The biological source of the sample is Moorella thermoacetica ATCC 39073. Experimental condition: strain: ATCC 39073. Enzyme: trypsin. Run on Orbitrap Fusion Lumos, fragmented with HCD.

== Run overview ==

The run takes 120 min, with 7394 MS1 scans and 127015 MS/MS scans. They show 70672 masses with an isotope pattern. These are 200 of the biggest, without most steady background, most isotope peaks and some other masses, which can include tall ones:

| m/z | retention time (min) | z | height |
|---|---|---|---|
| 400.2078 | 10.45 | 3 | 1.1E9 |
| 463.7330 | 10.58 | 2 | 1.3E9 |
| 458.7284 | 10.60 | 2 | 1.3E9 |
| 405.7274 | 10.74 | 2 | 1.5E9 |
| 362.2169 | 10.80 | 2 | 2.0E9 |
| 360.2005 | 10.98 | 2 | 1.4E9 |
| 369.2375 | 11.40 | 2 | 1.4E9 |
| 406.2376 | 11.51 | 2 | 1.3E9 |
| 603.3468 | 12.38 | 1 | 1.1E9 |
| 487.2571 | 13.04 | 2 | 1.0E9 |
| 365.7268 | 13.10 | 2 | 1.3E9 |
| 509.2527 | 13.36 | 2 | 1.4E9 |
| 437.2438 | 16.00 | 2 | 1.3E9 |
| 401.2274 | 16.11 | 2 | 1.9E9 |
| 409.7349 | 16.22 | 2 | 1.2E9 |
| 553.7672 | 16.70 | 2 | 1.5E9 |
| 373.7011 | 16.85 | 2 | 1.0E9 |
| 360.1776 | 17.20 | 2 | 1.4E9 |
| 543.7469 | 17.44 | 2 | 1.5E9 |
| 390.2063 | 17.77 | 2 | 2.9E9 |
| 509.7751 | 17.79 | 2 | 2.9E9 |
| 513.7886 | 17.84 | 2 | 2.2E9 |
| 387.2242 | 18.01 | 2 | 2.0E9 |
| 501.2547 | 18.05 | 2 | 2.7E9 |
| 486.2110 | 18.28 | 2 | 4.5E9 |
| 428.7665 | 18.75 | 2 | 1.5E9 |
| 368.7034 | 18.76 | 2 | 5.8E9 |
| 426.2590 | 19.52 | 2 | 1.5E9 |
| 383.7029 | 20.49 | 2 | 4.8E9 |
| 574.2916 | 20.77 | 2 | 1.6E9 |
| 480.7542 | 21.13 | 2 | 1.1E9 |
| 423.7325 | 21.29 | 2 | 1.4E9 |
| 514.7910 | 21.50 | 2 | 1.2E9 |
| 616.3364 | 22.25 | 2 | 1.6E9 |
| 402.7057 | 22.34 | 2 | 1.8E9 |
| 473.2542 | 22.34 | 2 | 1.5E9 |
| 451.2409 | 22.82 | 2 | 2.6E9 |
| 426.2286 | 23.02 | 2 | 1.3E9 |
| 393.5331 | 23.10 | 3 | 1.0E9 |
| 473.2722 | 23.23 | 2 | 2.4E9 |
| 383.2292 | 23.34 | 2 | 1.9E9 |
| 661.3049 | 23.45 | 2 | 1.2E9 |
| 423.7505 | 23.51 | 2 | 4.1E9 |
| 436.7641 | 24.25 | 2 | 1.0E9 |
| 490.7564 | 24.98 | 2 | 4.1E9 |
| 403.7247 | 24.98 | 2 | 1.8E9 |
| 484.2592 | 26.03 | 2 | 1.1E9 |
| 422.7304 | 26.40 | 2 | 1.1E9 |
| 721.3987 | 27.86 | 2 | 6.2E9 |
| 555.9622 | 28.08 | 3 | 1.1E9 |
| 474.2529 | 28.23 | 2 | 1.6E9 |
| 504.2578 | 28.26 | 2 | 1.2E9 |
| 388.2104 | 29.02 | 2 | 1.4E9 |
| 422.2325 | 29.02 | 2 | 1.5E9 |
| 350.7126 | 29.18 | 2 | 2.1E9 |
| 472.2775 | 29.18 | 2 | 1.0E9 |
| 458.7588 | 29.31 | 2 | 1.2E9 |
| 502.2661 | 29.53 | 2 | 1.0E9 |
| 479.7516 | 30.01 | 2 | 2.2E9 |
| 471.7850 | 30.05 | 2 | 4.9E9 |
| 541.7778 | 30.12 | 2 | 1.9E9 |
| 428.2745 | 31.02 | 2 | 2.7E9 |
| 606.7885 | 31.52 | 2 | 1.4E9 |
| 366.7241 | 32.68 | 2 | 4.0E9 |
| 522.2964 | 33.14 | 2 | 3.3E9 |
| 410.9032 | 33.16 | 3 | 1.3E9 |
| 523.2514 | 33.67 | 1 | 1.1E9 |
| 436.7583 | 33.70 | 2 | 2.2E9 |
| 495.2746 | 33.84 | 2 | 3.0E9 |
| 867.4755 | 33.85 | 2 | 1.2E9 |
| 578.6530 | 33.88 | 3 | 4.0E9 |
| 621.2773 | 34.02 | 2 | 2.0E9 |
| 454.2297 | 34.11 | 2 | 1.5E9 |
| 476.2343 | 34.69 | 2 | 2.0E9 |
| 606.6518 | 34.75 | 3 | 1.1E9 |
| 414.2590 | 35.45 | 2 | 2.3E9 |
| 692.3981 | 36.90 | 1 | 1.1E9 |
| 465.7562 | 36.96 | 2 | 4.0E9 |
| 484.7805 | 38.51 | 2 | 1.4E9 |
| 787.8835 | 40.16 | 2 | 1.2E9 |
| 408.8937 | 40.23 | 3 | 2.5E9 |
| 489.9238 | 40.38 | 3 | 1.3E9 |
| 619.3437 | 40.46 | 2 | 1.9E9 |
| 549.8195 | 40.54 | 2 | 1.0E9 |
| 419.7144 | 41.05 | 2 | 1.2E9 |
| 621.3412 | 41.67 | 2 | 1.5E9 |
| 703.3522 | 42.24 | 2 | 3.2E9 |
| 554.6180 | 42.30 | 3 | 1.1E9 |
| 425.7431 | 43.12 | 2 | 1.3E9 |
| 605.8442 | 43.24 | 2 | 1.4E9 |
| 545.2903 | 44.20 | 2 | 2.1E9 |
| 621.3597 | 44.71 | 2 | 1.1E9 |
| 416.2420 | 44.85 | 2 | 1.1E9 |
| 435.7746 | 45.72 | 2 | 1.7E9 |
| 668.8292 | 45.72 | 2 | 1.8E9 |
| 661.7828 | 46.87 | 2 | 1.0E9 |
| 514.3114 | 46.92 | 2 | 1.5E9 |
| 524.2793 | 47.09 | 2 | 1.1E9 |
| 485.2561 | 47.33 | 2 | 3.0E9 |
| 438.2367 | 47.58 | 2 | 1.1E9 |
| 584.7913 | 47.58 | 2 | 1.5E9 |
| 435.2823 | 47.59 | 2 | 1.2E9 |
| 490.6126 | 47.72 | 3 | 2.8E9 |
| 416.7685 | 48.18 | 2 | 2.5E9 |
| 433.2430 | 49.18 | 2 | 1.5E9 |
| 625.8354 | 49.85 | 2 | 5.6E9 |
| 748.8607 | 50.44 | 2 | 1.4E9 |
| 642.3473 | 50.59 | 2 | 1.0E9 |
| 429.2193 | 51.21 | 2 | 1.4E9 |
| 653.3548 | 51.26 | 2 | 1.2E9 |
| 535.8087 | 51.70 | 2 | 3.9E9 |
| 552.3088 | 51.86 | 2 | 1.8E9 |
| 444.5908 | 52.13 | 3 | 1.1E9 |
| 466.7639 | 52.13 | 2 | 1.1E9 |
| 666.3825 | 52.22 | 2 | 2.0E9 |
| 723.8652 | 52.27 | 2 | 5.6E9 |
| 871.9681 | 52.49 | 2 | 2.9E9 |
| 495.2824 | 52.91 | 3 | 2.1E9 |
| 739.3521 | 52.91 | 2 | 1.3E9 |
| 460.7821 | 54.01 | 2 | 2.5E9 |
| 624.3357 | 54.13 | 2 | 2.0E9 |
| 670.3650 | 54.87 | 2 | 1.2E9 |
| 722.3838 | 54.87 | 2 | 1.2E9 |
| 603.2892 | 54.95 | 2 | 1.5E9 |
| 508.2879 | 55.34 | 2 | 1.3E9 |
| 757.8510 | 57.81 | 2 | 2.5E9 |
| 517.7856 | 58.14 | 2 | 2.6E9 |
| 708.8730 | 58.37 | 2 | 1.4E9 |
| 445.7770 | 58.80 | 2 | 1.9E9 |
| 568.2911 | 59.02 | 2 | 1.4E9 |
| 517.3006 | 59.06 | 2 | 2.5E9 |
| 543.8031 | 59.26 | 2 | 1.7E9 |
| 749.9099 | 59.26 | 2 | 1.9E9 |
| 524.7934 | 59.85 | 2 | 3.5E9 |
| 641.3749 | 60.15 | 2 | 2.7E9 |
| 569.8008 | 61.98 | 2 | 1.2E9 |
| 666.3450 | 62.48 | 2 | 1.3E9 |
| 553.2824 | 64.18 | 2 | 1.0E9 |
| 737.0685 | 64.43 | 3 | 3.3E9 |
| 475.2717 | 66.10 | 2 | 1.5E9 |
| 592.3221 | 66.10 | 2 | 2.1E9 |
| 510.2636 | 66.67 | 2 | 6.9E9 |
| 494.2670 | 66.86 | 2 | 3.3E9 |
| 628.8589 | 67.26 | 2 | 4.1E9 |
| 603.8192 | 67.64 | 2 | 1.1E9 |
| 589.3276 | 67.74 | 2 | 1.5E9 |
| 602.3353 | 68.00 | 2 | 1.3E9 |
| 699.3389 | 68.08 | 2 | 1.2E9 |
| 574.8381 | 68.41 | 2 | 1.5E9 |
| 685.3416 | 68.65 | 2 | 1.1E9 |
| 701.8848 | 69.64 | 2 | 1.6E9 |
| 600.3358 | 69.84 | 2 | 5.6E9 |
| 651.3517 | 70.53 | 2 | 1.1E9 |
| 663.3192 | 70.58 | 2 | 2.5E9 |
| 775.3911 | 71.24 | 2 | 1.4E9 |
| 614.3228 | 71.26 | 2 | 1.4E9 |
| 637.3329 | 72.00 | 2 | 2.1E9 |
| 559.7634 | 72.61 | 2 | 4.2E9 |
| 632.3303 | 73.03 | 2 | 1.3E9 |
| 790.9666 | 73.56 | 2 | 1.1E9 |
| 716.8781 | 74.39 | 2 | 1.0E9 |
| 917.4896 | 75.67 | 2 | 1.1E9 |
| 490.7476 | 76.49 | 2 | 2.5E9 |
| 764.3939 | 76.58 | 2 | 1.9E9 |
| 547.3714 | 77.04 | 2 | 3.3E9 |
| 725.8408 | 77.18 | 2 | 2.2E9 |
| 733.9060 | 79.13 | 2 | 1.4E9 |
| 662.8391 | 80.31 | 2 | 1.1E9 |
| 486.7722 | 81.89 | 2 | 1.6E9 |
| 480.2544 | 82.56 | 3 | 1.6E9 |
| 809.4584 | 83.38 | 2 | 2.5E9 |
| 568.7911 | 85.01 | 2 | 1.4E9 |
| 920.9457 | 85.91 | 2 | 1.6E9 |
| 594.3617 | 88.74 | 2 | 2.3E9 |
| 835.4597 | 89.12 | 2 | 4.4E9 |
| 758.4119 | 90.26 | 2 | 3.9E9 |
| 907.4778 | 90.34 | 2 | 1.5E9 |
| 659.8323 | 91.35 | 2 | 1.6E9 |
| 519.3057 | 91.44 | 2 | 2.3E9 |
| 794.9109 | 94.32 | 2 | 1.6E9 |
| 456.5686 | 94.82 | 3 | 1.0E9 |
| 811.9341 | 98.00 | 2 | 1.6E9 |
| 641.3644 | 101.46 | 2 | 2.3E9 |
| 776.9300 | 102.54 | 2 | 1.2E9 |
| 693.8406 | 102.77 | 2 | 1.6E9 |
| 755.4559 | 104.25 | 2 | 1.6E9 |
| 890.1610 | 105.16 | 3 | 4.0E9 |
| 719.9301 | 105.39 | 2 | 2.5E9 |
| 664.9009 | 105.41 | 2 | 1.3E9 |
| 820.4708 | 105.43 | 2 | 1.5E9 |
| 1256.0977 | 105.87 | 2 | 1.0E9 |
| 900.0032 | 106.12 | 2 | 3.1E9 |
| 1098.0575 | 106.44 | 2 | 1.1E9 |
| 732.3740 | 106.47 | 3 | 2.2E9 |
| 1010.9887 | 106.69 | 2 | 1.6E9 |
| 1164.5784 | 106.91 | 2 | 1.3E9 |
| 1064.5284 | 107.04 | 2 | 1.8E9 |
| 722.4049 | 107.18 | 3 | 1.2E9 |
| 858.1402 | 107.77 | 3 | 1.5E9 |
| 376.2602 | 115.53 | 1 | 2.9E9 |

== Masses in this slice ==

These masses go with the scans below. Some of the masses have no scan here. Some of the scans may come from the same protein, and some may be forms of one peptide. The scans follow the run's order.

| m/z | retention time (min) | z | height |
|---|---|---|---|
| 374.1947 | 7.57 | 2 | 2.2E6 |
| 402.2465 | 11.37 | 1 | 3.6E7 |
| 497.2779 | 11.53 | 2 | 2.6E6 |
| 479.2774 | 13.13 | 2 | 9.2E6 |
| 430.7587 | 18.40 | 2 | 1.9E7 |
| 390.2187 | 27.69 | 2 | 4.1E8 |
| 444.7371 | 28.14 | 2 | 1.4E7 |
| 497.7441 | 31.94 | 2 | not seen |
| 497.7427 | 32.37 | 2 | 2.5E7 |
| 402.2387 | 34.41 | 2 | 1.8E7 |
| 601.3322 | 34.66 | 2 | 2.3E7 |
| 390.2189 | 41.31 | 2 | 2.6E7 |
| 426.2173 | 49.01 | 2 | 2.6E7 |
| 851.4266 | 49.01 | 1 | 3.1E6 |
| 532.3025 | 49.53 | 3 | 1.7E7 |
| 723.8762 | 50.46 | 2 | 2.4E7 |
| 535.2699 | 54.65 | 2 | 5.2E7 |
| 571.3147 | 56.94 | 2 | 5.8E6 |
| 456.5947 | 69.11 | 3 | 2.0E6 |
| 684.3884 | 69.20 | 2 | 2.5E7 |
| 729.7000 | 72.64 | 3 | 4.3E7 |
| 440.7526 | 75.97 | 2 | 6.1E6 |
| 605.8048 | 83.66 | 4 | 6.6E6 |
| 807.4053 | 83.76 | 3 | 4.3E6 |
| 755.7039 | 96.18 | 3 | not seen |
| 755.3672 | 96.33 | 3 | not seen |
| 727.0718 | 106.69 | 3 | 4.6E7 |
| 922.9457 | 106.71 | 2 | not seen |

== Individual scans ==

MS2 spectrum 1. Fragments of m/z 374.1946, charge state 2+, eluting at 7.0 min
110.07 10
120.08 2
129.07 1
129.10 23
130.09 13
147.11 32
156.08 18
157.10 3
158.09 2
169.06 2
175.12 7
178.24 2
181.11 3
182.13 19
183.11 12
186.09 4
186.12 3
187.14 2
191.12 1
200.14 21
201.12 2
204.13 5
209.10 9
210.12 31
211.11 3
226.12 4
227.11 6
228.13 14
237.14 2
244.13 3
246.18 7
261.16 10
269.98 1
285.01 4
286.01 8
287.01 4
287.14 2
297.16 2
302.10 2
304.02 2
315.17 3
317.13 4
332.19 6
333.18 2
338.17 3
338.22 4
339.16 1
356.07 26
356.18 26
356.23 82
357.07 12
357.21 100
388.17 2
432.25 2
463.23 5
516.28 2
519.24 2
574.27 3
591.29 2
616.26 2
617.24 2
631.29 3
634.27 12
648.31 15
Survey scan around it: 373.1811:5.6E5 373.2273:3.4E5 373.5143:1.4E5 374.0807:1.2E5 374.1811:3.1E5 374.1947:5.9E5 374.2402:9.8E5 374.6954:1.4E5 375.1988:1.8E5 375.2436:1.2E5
What each peak is: 147.11: y1; 261.16: y2; 332.19: y3; 463.23: y4; 591.29: y5; 648.31: y6; 157.10: b2; 130.09: y1-NH3; 244.13: y2-NH3; 315.17: y3-NH3; 574.27: y5-NH3; 631.29: y6-NH3; 129.10: a2
Ranking:
- VGQMANK, 0.99

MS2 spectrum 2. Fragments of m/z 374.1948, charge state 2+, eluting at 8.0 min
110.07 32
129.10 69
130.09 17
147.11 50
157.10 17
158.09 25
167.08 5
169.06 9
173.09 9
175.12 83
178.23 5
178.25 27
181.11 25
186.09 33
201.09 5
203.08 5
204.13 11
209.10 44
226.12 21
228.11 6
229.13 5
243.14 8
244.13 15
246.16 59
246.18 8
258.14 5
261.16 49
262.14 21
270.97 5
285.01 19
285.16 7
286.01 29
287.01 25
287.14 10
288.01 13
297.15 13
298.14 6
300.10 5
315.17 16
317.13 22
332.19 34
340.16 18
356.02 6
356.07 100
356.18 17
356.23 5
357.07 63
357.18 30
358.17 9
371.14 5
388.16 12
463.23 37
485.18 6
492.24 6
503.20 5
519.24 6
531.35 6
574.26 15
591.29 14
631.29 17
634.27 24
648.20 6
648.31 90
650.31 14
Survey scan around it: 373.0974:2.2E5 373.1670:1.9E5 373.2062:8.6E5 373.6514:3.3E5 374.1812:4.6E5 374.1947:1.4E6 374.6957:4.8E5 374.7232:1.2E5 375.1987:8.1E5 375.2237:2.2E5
Same precursor as scan 1. Shared peaks include scan 1's b2, y1, y2, y3, y4, y5 and y6.
What each peak is: 147.11: y1; 261.16: y2; 332.19: y3; 463.23: y4; 591.29: y5; 648.31: y6; 157.10: b2; 285.16: b3; 130.09: y1-NH3; 243.14: y2-H2O; 244.13: y2-NH3; 315.17: y3-NH3; 574.26: y5-NH3; 631.29: y6-NH3; 129.10: a2; 317.13: int. GQM; 388.16: int. GQMA
Ranking:
- VGQMANK, 0.99

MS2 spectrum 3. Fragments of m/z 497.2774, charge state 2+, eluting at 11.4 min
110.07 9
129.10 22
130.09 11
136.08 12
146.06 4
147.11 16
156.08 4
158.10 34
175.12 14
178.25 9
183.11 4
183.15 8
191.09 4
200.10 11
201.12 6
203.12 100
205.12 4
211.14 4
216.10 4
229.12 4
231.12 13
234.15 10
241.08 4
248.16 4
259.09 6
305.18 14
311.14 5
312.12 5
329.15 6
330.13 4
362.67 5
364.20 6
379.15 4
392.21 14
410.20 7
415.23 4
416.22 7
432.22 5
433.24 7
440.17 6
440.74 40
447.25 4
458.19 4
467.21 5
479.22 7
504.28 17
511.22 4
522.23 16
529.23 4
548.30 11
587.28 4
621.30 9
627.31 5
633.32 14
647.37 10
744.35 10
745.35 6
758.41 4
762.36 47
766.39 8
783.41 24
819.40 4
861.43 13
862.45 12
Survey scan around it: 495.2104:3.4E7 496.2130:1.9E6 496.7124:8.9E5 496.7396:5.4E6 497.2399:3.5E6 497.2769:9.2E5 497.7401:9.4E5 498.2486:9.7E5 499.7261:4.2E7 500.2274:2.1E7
What each peak is: 175.12: y1; 783.41: y6; 392.21: y6++; 440.74: y7++; 211.14: b2; 766.39: y6-NH3; 862.45: y7-H2O; 432.22: y7-NH3++; 183.15: a2
Ranking:
- LPPEERPR, 0.90
Probably co-isolated: MVEEAQASK, 2+, precursor 496.74. Ions: 147.11: y1; 231.12: b2; 234.15: y2; 305.18: y3; 433.24: y4; 504.28: y5; 633.32: y6; 762.36: y7; 861.43: y8

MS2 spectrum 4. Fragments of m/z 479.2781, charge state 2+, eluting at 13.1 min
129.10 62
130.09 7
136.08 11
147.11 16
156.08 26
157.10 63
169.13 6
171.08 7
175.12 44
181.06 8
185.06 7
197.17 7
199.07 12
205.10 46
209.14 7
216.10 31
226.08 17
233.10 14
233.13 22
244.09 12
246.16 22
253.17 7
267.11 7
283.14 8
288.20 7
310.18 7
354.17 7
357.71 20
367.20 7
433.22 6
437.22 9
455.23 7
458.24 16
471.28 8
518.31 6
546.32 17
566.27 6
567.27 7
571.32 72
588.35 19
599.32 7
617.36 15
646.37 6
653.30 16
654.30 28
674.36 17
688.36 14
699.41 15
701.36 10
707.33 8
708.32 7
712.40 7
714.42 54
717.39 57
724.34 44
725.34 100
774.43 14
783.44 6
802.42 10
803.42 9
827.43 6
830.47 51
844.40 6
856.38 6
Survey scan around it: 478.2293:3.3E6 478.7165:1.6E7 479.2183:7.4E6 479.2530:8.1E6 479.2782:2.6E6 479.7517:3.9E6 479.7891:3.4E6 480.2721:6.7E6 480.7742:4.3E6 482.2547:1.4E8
What each peak is: 175.12: y1; 246.16: y2; 688.36: y6; 599.32: b5; 712.40: b6; 783.44: b7; 827.43: y7-NH3; 253.17: b2-NH3; 571.32: a5
Ranking:
- IREEALAR, 0.90

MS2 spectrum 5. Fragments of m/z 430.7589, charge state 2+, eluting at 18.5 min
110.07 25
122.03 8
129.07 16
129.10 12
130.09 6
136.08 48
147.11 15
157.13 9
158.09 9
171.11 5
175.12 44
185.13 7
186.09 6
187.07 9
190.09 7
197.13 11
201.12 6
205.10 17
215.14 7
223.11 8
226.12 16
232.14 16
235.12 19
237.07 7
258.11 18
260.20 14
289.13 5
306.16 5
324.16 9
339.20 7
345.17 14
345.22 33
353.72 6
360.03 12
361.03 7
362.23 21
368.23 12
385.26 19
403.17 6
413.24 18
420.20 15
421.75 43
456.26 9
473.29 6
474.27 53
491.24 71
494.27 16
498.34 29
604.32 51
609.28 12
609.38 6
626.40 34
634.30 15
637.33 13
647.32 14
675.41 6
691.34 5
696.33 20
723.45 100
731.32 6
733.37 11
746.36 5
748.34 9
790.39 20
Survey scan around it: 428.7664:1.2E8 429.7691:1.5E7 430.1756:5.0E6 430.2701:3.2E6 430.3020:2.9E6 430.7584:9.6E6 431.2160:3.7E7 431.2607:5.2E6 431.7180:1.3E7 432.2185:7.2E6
What each peak is: 175.12: y1; 385.26: y3; 498.34: y4; 626.40: y5; 723.45: y6; 362.23: y6++; 235.12: b2; 158.09: y1-NH3; 368.23: y3-NH3; 353.72: y6-NH3++; 345.17: b3-H2O; 421.75: p-H2O++; 339.20: int. PQL; 110.07: Imm-H
Ranking:
- HPQLPIR, 0.99
Probably co-isolated: AGEIANMR, 2+, precursor 431.22. Ions: 129.07: b2; 258.11: b3; 306.16: y2; 420.20: y3; 491.24: y4; 604.32: y5; 733.37: y6; 790.39: y7

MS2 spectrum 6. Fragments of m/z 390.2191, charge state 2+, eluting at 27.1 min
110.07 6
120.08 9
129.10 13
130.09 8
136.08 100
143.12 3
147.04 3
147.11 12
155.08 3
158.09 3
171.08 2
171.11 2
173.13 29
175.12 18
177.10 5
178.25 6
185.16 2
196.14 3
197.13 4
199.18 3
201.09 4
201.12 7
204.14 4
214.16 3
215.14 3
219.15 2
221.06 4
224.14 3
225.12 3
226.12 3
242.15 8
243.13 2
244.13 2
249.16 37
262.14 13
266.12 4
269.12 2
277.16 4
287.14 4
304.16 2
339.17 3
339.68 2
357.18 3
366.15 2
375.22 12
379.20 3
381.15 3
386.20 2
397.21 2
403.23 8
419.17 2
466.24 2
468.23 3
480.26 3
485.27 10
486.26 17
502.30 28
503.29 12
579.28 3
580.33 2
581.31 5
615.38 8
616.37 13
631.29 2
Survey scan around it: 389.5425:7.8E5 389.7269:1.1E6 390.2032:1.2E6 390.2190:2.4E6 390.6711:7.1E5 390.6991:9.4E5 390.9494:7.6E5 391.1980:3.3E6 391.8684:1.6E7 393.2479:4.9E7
What each peak is: 147.11: y1; 375.22: y3; 201.12: b2; 129.10: y1-H2O; 130.09: y1-NH3; 173.13: a2; 120.08: Imm-F
Ranking:
- VTFGDLK, 0.35
- something unlisted, 0.65

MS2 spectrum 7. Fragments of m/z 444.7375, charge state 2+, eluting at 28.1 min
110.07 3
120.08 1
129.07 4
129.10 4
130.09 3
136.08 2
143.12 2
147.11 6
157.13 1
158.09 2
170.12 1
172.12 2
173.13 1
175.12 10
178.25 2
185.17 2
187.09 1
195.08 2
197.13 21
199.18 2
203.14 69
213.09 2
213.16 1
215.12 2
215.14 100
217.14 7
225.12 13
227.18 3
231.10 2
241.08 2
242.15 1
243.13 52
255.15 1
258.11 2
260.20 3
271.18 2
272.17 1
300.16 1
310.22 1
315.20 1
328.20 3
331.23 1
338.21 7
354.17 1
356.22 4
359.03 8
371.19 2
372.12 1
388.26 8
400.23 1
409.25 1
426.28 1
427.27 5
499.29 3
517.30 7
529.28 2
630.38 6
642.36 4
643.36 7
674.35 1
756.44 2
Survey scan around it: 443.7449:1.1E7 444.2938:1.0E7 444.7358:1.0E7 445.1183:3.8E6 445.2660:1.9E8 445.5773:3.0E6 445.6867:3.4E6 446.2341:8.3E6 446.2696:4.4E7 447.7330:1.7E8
What each peak is: 147.11: y1; 260.20: y2; 331.23: y3; 388.26: y4; 517.30: y5; 630.38: y6; 129.10: y1-H2O; 130.09: y1-NH3; 499.29: y5-H2O; 241.08: b2-H2O; 354.17: b3-H2O; 231.10: a2
Ranking:
- EELEGALK, 0.90

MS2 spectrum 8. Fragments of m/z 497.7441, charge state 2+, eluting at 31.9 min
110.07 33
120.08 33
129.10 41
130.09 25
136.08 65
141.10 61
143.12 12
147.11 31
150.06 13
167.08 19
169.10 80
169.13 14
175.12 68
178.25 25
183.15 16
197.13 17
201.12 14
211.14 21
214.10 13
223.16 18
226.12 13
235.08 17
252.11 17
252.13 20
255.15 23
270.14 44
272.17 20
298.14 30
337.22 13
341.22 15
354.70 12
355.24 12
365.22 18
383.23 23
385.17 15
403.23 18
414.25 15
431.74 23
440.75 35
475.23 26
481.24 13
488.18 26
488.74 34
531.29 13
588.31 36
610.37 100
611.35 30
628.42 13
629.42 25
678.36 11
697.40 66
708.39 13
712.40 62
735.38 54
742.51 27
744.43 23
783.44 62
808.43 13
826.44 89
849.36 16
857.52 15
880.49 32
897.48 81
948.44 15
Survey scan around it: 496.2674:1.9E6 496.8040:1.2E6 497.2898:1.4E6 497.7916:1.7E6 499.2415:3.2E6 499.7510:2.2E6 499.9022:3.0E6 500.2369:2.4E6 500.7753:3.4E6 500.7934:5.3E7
What each peak is: 175.12: y1; 531.29: y4; 588.31: y5; 735.38: y6; 488.74: p-H2O++; 120.08: Imm-F
Ranking:
- QMFGEQVR, 0.90
Probably co-isolated: IPATIPPER, 2+, precursor 497.29. Ions: 211.14: b2; 383.23: b4; 611.35: y5; 712.40: y6; 783.44: y7; 880.49: y8

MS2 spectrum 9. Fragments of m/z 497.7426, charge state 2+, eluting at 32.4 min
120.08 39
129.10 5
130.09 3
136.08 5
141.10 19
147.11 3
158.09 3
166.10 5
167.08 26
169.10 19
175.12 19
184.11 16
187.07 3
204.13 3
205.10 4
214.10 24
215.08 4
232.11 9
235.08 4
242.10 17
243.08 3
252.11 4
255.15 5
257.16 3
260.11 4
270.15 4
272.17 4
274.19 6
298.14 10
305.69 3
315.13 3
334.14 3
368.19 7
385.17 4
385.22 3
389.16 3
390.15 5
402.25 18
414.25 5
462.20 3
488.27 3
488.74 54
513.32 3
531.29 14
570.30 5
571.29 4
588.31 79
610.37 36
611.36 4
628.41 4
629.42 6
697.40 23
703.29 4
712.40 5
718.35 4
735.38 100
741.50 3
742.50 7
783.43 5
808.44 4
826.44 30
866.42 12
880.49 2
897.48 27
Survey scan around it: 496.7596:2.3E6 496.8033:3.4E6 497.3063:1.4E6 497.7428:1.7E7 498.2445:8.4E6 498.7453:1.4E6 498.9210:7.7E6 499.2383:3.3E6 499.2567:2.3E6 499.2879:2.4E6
The same precursor as scan 8 and at about the same time. The peaks in common include scan 8's y1, y4, y5 and y6.
What each peak is: 175.12: y1; 274.19: y2; 402.25: y3; 531.29: y4; 588.31: y5; 735.38: y6; 368.19: y6++; 866.42: y7; 260.11: b2; 158.09: y1-NH3; 257.16: y2-NH3; 385.22: y3-NH3; 570.30: y5-H2O; 571.29: y5-NH3; 718.35: y6-NH3; 242.10: b2-H2O; 243.08: b2-NH3; 389.16: b3-H2O; 390.15: b3-NH3; 703.29: b6-H2O; 232.11: a2; 488.74: p-H2O++; 187.07: int. GE; 205.10: int. FG; 315.13: int. GEQ; 334.14: int. FGE; 462.20: int. FGEQ; 120.08: Imm-F
Ranking:
- QMFGEQVR, 0.99

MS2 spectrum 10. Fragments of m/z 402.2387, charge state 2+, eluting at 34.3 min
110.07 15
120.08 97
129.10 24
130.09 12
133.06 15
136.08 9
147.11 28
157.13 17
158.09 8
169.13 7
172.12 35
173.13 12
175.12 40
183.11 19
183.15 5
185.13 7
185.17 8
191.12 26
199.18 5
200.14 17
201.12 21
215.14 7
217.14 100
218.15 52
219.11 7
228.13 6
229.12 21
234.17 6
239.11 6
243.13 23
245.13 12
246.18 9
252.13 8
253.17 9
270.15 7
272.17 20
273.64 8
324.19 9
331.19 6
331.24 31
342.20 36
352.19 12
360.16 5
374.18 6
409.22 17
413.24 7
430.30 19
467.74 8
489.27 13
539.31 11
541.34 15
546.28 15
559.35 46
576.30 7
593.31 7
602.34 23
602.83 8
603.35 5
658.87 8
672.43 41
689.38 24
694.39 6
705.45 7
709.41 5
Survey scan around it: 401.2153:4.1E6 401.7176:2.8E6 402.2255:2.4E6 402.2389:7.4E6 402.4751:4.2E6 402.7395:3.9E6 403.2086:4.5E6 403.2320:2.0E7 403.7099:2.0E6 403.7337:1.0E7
What each peak is: 147.11: y1; 218.15: y2; 331.24: y3; 430.30: y4; 559.35: y5; 672.43: y6; 245.13: b2; 374.18: b3; 129.10: y1-H2O; 130.09: y1-NH3; 200.14: y2-H2O; 201.12: y2-NH3; 541.34: y5-H2O; 217.14: a2; 324.19: int. LEV-H2O; 342.20: int. LEV; 413.24: int. EVIA
Ranking:
- MLEVIAK, 0.99

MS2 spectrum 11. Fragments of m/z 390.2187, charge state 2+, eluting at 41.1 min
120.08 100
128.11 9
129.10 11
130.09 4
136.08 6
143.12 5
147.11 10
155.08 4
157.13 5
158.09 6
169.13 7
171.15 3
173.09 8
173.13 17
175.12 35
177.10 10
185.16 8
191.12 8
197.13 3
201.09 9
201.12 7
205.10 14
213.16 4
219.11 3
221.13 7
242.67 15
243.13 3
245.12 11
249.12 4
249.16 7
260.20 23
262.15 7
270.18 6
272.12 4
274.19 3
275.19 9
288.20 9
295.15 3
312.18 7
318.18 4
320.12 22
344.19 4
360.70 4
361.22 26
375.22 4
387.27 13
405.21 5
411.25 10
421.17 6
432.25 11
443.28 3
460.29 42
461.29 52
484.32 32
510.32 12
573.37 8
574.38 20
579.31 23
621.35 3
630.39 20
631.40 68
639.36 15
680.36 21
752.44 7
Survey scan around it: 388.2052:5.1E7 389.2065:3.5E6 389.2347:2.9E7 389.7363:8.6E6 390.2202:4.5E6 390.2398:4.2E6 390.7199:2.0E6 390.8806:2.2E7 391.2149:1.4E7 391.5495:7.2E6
What each peak is: 147.11: y1; 260.20: y2; 375.22: y3; 432.25: y4; 579.31: y5; 680.36: y6; 201.12: b2; 405.21: b4; 129.10: y1-H2O; 130.09: y1-NH3; 173.13: a2; 320.12: int. FGD; 421.17: int. TFGD; 120.08: Imm-F
Ranking:
- VTFGDLK, 0.99
Probably co-isolated: FGIVVSR, 2+, precursor 389.23. Ions: 175.12: y1; 205.10: b2; 262.15: y2; 318.18: b3; 361.22: y3; 460.29: y4; 573.37: y5; 630.39: y6

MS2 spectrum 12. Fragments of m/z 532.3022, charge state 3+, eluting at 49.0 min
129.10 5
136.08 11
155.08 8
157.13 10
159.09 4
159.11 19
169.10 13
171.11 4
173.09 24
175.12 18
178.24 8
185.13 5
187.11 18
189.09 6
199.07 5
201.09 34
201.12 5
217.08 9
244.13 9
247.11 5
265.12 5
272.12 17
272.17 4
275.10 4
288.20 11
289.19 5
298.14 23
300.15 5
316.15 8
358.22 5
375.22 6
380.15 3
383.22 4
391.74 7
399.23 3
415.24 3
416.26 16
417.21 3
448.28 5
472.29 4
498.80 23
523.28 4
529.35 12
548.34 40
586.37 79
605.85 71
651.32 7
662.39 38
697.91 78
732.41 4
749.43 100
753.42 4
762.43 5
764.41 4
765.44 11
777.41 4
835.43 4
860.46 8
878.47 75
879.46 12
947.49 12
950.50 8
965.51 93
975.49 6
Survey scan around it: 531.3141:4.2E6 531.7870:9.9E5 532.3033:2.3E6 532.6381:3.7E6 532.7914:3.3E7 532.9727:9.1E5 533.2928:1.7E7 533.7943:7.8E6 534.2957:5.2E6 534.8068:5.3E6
What each peak is: 175.12: y1; 472.29: y4; 391.74: y7++; 448.28: y8++; 498.80: y9++; 548.34: y10++; 605.85: y11++; 662.39: y12++; 697.91: y13++; 762.43: y14++; 201.09: b2; 272.12: b3; 765.44: y7-NH3; 383.22: y7-NH3++; 753.42: y14-H2O++; 173.09: a2; 244.13: a3; 300.15: int. ALD
Ranking:
- AEALDVTLPGRPVTR, 0.99
Probably co-isolated: VSEYGLQLR, 2+, precursor 532.79. Ions: 187.11: b2; 288.20: y2; 316.15: b3; 416.26: y3; 529.35: y4; 586.37: y5; 749.43: y6; 878.47: y7; 965.51: y8

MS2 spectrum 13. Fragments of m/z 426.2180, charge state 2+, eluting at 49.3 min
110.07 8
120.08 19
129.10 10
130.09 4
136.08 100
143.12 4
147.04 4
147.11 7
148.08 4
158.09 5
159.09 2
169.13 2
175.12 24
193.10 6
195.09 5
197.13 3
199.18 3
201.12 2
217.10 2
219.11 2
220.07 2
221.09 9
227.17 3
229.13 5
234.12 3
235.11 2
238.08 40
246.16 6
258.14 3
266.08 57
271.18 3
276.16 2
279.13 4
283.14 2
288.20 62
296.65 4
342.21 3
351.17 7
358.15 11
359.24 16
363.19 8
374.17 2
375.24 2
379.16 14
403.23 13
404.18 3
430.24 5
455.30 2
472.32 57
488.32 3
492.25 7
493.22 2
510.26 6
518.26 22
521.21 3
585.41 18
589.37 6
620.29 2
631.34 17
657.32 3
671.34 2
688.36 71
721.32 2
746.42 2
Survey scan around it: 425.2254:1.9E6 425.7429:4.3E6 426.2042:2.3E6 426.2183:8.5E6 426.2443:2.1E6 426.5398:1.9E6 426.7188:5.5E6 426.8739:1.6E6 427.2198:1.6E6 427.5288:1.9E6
What each peak is: 175.12: y1; 288.20: y2; 403.23: y3; 518.26: y4; 631.34: y5; 688.36: y6; 221.09: b2; 158.09: y1-NH3; 271.18: y2-NH3; 671.34: y6-NH3; 193.10: a2; 136.08: Imm-Y
Ranking:
- YGIDDLR, 0.99
Probably co-isolated: YGHYVFFSEK, 3+, precursor 426.20. Ions: 147.11: y1; 276.16: y2; 358.15: b3; 363.19: y3; 510.26: y4; 521.21: b4; 620.29: b5; 657.32: y5

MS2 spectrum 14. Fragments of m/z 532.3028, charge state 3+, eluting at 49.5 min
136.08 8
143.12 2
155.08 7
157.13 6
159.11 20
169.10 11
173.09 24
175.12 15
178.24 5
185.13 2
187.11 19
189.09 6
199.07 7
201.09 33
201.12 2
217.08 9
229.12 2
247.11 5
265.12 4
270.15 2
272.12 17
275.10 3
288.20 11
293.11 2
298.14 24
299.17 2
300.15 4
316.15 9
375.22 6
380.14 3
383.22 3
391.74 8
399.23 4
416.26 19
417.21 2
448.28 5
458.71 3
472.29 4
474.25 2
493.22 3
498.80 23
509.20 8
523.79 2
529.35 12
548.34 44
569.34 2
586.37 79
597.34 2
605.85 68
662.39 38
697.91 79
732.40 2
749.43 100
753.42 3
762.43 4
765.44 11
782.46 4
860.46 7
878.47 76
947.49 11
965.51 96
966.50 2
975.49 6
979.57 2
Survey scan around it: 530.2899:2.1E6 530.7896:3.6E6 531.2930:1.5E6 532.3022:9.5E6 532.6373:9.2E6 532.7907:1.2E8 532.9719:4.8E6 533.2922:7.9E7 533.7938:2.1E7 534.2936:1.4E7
Same precursor as scan 12 and at about the same time. Recurring here: scan 12's y7++, y8++, y9++, y10++, y11++, y12++, y13++ and y14++.
What each peak is: 175.12: y1; 472.29: y4; 782.46: y7; 391.74: y7++; 448.28: y8++; 498.80: y9++; 548.34: y10++; 605.85: y11++; 662.39: y12++; 697.91: y13++; 762.43: y14++; 201.09: b2; 272.12: b3; 765.44: y7-NH3; 383.22: y7-NH3++; 979.57: y9-NH3; 597.34: y11-NH3++; 753.42: y14-H2O++; 173.09: a2; 300.15: int. ALD
Ranking:
- AEALDVTLPGRPVTR, 0.99
Probably co-isolated: VSEYGLQLR, 2+, precursor 532.79. Ions: 187.11: b2; 288.20: y2; 316.15: b3; 416.26: y3; 529.35: y4; 586.37: y5; 749.43: y6; 878.47: y7; 965.51: y8

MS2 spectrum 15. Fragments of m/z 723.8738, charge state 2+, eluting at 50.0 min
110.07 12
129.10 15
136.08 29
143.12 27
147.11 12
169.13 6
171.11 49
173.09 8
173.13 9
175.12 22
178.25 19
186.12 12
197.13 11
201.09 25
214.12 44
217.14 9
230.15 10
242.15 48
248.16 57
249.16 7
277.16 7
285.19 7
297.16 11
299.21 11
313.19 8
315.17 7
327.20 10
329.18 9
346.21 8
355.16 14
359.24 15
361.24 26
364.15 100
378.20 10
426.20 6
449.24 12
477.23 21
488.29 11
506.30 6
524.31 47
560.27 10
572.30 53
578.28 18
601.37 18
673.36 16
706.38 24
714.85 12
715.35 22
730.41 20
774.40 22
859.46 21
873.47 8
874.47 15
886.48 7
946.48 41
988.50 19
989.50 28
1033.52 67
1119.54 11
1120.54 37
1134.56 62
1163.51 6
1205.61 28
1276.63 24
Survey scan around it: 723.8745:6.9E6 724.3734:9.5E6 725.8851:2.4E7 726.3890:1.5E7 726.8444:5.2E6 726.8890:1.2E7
What each peak is: 175.12: y1; 359.24: y3; 488.29: y4; 601.37: y5; 730.41: y6; 859.46: y7; 946.48: y8; 1033.52: y9; 1134.56: y10; 1205.61: y11; 1276.63: y12; 171.11: b2; 242.15: b3; 313.19: b4; 143.12: a2; 285.19: a4; 315.17: int. AAAT
Ranking:
- VAAATSSEELEALR, 0.99
Probably co-isolated: GGVIMDVTTPEQAK, 2+, precursor 723.37. Ions: 147.11: y1; 214.12: b3; 327.20: b4; 346.21: y3; 572.30: y5; 673.36: y6; 774.40: y7; 873.47: y8; 988.50: y9; 1119.54: y10

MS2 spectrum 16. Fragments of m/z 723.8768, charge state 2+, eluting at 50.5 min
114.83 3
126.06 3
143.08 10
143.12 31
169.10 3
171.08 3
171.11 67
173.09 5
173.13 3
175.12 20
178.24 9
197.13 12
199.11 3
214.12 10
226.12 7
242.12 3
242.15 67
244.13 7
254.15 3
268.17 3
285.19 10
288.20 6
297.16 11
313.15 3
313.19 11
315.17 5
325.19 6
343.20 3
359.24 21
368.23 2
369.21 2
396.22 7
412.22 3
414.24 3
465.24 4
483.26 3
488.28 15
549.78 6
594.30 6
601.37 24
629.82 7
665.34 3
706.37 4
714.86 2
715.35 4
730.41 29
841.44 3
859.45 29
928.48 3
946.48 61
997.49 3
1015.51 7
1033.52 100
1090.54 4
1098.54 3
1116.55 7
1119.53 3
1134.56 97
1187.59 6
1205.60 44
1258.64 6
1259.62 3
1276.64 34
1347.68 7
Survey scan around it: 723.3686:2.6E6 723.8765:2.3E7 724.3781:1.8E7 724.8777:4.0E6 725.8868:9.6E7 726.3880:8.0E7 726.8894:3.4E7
The same precursor as scan 15 and at about the same time. Recurring here: scan 15's y5, y6, y7, y8, y9, y10, y11 and y12.
What each peak is: 175.12: y1; 288.20: y2; 359.24: y3; 488.28: y4; 601.37: y5; 730.41: y6; 859.45: y7; 946.48: y8; 1033.52: y9; 1134.56: y10; 1205.60: y11; 1276.64: y12; 1347.68: y13; 171.11: b2; 242.15: b3; 313.19: b4; 414.24: b5; 841.44: y7-H2O; 928.48: y8-H2O; 1015.51: y9-H2O; 1116.55: y10-H2O; 1187.59: y11-H2O; 594.30: y11-H2O++; 1258.64: y12-H2O; 1259.62: y12-NH3; 629.82: y12-H2O++; 665.34: y13-H2O++; 396.22: b5-H2O; 483.26: b6-H2O; 143.12: a2; 285.19: a4; 143.08: int. AA; 173.09: int. AT; 214.12: int. AAA; 226.12: int. AAT-H2O; 244.13: int. AAT; 315.17: int. AAAT
Ranking:
- VAAATSSEELEALR, 0.99

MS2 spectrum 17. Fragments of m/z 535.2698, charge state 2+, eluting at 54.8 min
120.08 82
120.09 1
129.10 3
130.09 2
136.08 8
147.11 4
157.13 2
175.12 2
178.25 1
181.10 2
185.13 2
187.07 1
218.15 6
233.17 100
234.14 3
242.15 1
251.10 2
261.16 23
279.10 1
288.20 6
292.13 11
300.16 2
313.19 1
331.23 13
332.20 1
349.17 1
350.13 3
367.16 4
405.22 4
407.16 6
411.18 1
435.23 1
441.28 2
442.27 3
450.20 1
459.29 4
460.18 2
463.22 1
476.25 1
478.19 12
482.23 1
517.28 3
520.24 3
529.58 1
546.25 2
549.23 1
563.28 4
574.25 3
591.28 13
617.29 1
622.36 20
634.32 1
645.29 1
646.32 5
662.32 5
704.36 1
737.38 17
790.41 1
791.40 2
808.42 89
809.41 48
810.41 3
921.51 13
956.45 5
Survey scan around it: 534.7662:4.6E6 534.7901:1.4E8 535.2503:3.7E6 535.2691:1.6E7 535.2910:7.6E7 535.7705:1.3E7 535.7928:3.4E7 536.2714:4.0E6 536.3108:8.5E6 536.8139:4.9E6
What each peak is: 175.12: y1; 288.20: y2; 646.32: y5; 956.45: y7; 261.16: b2; 233.17: a2; 407.16: int. YEN; 120.08: Imm-F; 136.08: Imm-Y
Ranking:
- LFYENDLR, 0.99
Probably co-isolated: FLADYQLAK, 2+, precursor 534.79. Ions: 147.11: y1; 218.15: y2; 331.23: y3; 332.20: b3; 459.29: y4; 622.36: y5; 737.38: y6; 808.42: y7; 921.51: y8

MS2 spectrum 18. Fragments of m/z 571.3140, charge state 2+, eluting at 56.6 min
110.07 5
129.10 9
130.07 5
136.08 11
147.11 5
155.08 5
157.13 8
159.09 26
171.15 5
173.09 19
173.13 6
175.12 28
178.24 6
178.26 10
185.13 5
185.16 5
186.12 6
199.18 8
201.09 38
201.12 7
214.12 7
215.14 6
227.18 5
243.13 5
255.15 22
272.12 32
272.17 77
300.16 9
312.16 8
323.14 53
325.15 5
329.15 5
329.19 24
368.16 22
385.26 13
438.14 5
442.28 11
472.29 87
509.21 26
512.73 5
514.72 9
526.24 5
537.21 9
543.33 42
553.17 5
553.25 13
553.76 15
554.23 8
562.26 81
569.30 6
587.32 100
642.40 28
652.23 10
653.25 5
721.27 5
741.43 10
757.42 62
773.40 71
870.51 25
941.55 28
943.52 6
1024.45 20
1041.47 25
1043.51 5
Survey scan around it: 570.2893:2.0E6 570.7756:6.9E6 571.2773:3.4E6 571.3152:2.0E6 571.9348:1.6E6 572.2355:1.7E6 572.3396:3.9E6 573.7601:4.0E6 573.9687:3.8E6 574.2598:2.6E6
Relative to scan 12, this peptide measures about 453.27 Da lighter. Recurring here: that scan's b2, b3 and y1.
What each peak is: 175.12: y1; 329.19: y3; 442.28: y4; 543.33: y5; 642.40: y6; 757.42: y7; 870.51: y8; 941.55: y9; 201.09: b2; 272.12: b3; 312.16: y3-NH3; 173.09: a2; 300.16: int. ALD
Ranking:
- AEALDVTLPGR, 0.98

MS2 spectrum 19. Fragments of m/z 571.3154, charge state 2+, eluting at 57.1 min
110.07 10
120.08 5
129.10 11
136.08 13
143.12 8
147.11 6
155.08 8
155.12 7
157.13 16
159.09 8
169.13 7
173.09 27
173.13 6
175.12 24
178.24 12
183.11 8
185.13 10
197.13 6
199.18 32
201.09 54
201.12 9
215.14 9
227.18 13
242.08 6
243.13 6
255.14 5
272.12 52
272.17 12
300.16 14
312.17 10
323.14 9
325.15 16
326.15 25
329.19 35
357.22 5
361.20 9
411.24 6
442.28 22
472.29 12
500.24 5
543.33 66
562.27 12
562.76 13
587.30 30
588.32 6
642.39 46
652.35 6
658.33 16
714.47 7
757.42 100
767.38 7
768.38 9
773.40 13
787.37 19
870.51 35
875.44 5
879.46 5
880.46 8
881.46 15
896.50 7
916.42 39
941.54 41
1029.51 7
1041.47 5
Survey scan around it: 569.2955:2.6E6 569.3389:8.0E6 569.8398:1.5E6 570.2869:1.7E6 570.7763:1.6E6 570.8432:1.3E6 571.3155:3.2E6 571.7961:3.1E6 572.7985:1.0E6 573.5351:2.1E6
The same precursor as scan 18 and at about the same time. The peaks in common include that scan's y1, y3, y4, y5, y6, y7, y8 and y9.
What each peak is: 175.12: y1; 329.19: y3; 442.28: y4; 543.33: y5; 642.39: y6; 757.42: y7; 870.51: y8; 941.54: y9; 201.09: b2; 272.12: b3; 500.24: b5; 312.17: y3-NH3; 173.09: a2; 155.08: int. PG; 157.13: int. AL-CO; 185.13: int. AL; 197.13: int. TL-H2O; 215.14: int. TL; 300.16: int. ALD
Ranking:
- AEALDVTLPGR, 0.98

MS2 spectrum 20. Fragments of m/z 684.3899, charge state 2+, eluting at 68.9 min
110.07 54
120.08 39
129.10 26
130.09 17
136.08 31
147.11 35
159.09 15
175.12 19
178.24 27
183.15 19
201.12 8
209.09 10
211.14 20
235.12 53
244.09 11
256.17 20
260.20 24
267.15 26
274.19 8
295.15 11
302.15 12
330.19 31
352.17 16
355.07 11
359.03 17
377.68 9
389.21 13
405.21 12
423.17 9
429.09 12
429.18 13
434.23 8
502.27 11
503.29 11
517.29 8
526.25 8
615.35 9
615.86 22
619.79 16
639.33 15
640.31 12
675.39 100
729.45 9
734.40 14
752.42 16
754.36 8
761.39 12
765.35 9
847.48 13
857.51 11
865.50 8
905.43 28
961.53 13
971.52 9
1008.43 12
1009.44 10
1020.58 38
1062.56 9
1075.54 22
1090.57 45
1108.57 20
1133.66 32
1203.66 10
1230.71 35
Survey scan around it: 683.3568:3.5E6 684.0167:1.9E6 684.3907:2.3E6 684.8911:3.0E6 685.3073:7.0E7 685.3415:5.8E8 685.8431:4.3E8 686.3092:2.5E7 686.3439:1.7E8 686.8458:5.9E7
What each peak is: 147.11: y1; 260.20: y2; 503.29: y4; 729.45: y6; 857.51: y7; 1020.58: y8; 1133.66: y9; 1230.71: y10; 615.86: y10++; 235.12: b2; 639.33: b5; 752.42: b6; 865.50: b7; 1108.57: b9; 129.10: y1-H2O; 130.09: y1-NH3; 502.27: y8-NH3++; 330.19: b3-H2O; 734.40: b6-H2O; 847.48: b7-H2O; 961.53: b8-H2O; 1090.57: b9-H2O; 1203.66: b10-H2O; 675.39: p-H2O++; 183.15: int. PL-CO; 211.14: int. PL; 244.09: int. NE; 405.21: int. LYQ; 615.35: int. PLYQI; 110.07: Imm-H; 136.08: Imm-Y
Ranking:
- HPLYQILNEIK, 0.99
Probably co-isolated: FFGLGSDGTVGANK, 2+, precursor 685.34. Ions: 295.15: b2; 352.17: b3; 389.21: y4; 905.43: y10; 1075.54: y12

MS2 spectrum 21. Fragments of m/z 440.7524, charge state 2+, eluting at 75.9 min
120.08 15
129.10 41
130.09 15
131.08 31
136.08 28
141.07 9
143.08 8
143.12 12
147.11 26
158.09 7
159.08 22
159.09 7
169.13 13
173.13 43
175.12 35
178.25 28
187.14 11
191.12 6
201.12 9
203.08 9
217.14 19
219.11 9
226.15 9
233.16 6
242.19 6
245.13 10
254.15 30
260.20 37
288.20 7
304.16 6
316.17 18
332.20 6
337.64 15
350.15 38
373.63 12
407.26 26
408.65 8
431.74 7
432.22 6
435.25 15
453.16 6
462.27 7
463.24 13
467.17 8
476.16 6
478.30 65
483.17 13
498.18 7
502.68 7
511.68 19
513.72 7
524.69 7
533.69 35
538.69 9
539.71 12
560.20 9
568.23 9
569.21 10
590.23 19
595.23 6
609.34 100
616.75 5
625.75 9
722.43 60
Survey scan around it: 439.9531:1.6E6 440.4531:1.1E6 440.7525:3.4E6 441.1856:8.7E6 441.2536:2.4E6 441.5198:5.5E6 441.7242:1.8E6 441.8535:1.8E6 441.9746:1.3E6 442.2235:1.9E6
What each peak is: 147.11: y1; 260.20: y2; 407.26: y3; 478.30: y4; 609.34: y5; 722.43: y6; 159.08: b2; 129.10: y1-H2O; 130.09: y1-NH3; 242.19: y2-H2O; 141.07: b2-H2O; 254.15: b3-H2O; 131.08: a2; 431.74: p-H2O++; 316.17: int. LMA; 332.20: int. AFL; 350.15: int. MAF; 463.24: int. LMAF; 120.08: Imm-F
Ranking:
- GTLMAFLK, 0.99

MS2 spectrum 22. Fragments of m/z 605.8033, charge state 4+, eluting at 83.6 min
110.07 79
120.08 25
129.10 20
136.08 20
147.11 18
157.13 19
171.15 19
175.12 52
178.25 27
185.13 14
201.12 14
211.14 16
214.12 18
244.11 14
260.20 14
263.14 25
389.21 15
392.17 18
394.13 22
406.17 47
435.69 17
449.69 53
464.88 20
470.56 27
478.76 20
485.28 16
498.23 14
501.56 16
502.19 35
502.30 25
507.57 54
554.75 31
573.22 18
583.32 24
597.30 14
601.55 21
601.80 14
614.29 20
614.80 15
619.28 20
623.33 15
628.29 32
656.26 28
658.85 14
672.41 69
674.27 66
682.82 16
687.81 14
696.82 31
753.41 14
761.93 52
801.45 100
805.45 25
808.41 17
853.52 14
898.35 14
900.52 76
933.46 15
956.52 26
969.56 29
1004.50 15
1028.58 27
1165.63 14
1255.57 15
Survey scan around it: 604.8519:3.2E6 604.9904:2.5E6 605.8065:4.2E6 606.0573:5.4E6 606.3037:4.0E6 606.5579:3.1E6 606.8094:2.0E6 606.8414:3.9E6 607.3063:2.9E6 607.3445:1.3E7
What each peak is: 175.12: y1; 389.21: y3; 502.30: y4; 672.41: y6; 801.45: y7; 900.52: y8; 1028.58: y9; 1165.63: y10; 583.32: y10++; 761.93: y13++; 805.45: y14++; 502.19: b4; 573.22: b5; 674.27: b6; 406.17: b7++; 898.35: b8; 449.69: b8++; 554.75: b10++; 1255.57: b11; 628.29: b11++; 696.82: b12++; 464.88: b12+++; 507.57: b13+++; 753.41: y13-NH3++; 656.26: b6-H2O; 619.28: b11-H2O++; 687.81: b12-H2O++; 601.55: p-NH3++++; 211.14: int. PL; 623.33: int. PLFHQ; 110.07: Imm-H; 120.08: Imm-F; 601.80: p-NH3++++ M+1
Ranking:
- RDDDATHSPLFHQVEGLLVDR, 0.99

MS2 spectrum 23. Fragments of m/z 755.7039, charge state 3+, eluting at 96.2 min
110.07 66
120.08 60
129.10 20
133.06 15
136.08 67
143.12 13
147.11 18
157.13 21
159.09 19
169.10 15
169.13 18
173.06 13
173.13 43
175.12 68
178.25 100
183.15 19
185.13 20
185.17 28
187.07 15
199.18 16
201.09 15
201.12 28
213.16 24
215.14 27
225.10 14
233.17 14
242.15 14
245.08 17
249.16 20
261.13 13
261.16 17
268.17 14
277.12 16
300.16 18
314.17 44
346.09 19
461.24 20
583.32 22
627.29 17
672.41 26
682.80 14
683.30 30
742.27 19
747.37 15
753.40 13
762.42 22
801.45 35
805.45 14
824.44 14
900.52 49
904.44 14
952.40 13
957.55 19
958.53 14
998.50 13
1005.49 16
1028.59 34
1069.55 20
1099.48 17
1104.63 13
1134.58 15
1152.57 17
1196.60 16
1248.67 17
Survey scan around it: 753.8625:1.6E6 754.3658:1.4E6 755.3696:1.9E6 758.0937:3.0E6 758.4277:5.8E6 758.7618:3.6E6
What each peak is: 175.12: y1; 672.41: y6; 801.45: y7; 900.52: y8; 1028.59: y9; 583.32: y10++; 805.45: y14++; 346.09: b3; 742.27: b7; 952.40: b9; 1099.48: b10; 682.80: b12++; 753.40: y13-NH3++; 300.16: int. EGL; 110.07: Imm-H; 120.08: Imm-F; 683.30: b12++ M+1
Ranking:
- DDDATHSPLFHQVEGLLVDR at M+1, 0.99

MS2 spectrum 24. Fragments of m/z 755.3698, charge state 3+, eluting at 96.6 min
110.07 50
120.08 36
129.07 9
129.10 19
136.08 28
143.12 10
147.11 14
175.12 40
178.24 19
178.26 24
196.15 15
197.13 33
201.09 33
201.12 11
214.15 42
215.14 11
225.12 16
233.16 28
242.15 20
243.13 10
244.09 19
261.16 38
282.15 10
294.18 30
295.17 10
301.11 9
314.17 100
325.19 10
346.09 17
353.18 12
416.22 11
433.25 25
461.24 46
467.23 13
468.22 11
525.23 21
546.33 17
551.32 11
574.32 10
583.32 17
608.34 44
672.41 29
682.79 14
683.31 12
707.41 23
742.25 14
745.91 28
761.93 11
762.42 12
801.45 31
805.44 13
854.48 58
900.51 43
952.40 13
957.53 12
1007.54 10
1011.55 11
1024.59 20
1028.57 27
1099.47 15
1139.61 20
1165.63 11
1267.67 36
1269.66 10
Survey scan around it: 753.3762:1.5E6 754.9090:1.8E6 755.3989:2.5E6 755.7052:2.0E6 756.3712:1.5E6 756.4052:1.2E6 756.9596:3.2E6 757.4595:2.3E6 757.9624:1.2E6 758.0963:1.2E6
Compared with scan 22, this peptide measures about 156.10 Da lighter. The peaks in common include scan 22's y6, y7, y8, y9, y10, y10++, y13++ and y14++. Moved by the same mass: scan 22's b4 to 346.09 (b3 here), b8 to 742.25 (b7 here), b11 to 1099.47 (b10 here).
What each peak is: 175.12: y1; 672.41: y6; 801.45: y7; 900.51: y8; 1028.57: y9; 1165.63: y10; 583.32: y10++; 761.93: y13++; 805.44: y14++; 346.09: b3; 742.25: b7; 952.40: b9; 1099.47: b10; 682.79: b12++; 1011.55: y9-NH3; 574.32: y10-H2O++; 110.07: Imm-H; 120.08: Imm-F; 762.42: y13++ M+1
Ranking:
- DDDATHSPLFHQVEGLLVDR, 0.99

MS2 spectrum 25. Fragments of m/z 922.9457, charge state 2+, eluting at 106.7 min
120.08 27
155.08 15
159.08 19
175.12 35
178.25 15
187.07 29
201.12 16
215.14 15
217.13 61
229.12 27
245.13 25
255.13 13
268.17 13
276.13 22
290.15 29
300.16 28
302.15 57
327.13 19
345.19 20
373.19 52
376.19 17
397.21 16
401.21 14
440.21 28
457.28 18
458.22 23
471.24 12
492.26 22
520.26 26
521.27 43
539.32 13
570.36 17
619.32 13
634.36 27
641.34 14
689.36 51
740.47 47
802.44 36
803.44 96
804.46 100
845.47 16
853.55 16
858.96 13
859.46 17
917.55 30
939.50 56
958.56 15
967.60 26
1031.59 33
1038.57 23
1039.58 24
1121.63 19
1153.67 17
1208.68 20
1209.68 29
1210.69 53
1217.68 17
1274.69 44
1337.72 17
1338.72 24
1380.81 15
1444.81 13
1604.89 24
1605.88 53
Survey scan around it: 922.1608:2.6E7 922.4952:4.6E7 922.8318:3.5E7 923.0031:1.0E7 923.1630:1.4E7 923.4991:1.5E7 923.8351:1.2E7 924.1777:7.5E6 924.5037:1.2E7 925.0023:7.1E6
What each peak is: 175.12: y1; 845.47: y7; 958.56: y8; 1121.63: y9; 1337.72: y11-H2O; 120.08: Imm-F; 1338.72: y11-H2O M+1
Ranking:
- DMQDSFYITEDVLLR, 0.25
- DMQDSFYLTEDVLLR, 0.25
- something unlisted, 0.50
These differ only by I and L, which have the same mass.
Probably co-isolated: DALTGLGWNIGLLM(ox)QVK, 2+, precursor 923.00. Ions: 187.07: b2; 300.16: b3; 401.21: b4; 458.22: b5; 521.27: y4; 634.36: y5; 804.46: y7; 917.55: y8; 1031.59: y9; 1217.68: y10; 1274.69: y11; 1444.81: y13

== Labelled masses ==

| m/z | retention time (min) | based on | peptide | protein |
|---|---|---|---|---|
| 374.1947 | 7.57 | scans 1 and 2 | VGQMANK | pheS |
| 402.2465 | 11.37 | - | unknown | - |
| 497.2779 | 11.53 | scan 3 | LPPEERPR | pheS |
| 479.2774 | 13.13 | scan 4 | IREEALAR | pheS |
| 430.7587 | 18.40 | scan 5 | HPQLPIR | pheS |
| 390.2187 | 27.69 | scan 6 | VTFGDLK (only a guess) | pheS, if the peptide is right |
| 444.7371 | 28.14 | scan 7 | EELEGALK | pheS |
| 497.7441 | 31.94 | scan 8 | QMFGEQVR | pheS |
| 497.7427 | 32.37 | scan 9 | QMFGEQVR | pheS |
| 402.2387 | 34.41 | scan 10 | MLEVIAK | pheS |
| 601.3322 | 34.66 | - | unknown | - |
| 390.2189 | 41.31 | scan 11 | VTFGDLK | pheS |
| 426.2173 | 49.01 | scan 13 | YGIDDLR | pheS |
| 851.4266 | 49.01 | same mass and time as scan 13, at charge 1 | YGIDDLR | pheS |
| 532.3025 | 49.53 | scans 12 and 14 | AEALDVTLPGRPVTR | pheS |
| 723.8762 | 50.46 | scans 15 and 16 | VAAATSSEELEALR | pheS |
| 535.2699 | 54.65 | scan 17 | LFYENDLR | pheS |
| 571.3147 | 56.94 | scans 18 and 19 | AEALDVTLPGR | pheS |
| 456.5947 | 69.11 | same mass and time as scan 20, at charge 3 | HPLYQILNEIK | pheS |
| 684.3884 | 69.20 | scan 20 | HPLYQILNEIK | pheS |
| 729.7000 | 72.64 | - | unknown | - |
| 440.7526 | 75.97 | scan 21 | GTLMAFLK | pheS |
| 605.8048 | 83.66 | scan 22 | RDDDATHSPLFHQVEGLLVDR | pheS |
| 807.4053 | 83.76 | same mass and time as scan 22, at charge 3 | RDDDATHSPLFHQVEGLLVDR | pheS |
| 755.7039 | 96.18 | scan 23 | DDDATHSPLFHQVEGLLVDR at M+1 | pheS |
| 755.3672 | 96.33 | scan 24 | DDDATHSPLFHQVEGLLVDR | pheS |
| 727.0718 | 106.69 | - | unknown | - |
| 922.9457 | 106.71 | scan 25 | DMQDSFYITEDVLLR (only a guess) | pheS, if the peptide is right |

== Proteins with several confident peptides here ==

- Scans 1, 2, 3, 4, 5, 7, 8, 9, 10, 11, 12, 13, 14, 15, 16, 17, 18, 19, 20, 21, 22, 23 and 24: 17 peptides of Phenylalanine--tRNA ligase alpha subunit (pheS, Q2RHN7). These scans cover residues 1-29, 49-63, 66-73, 90-104, 108-118, 183-189, 199-219, 221-243 and 321-335 of its 340 residues. Scans 6 and 25 may belong here too.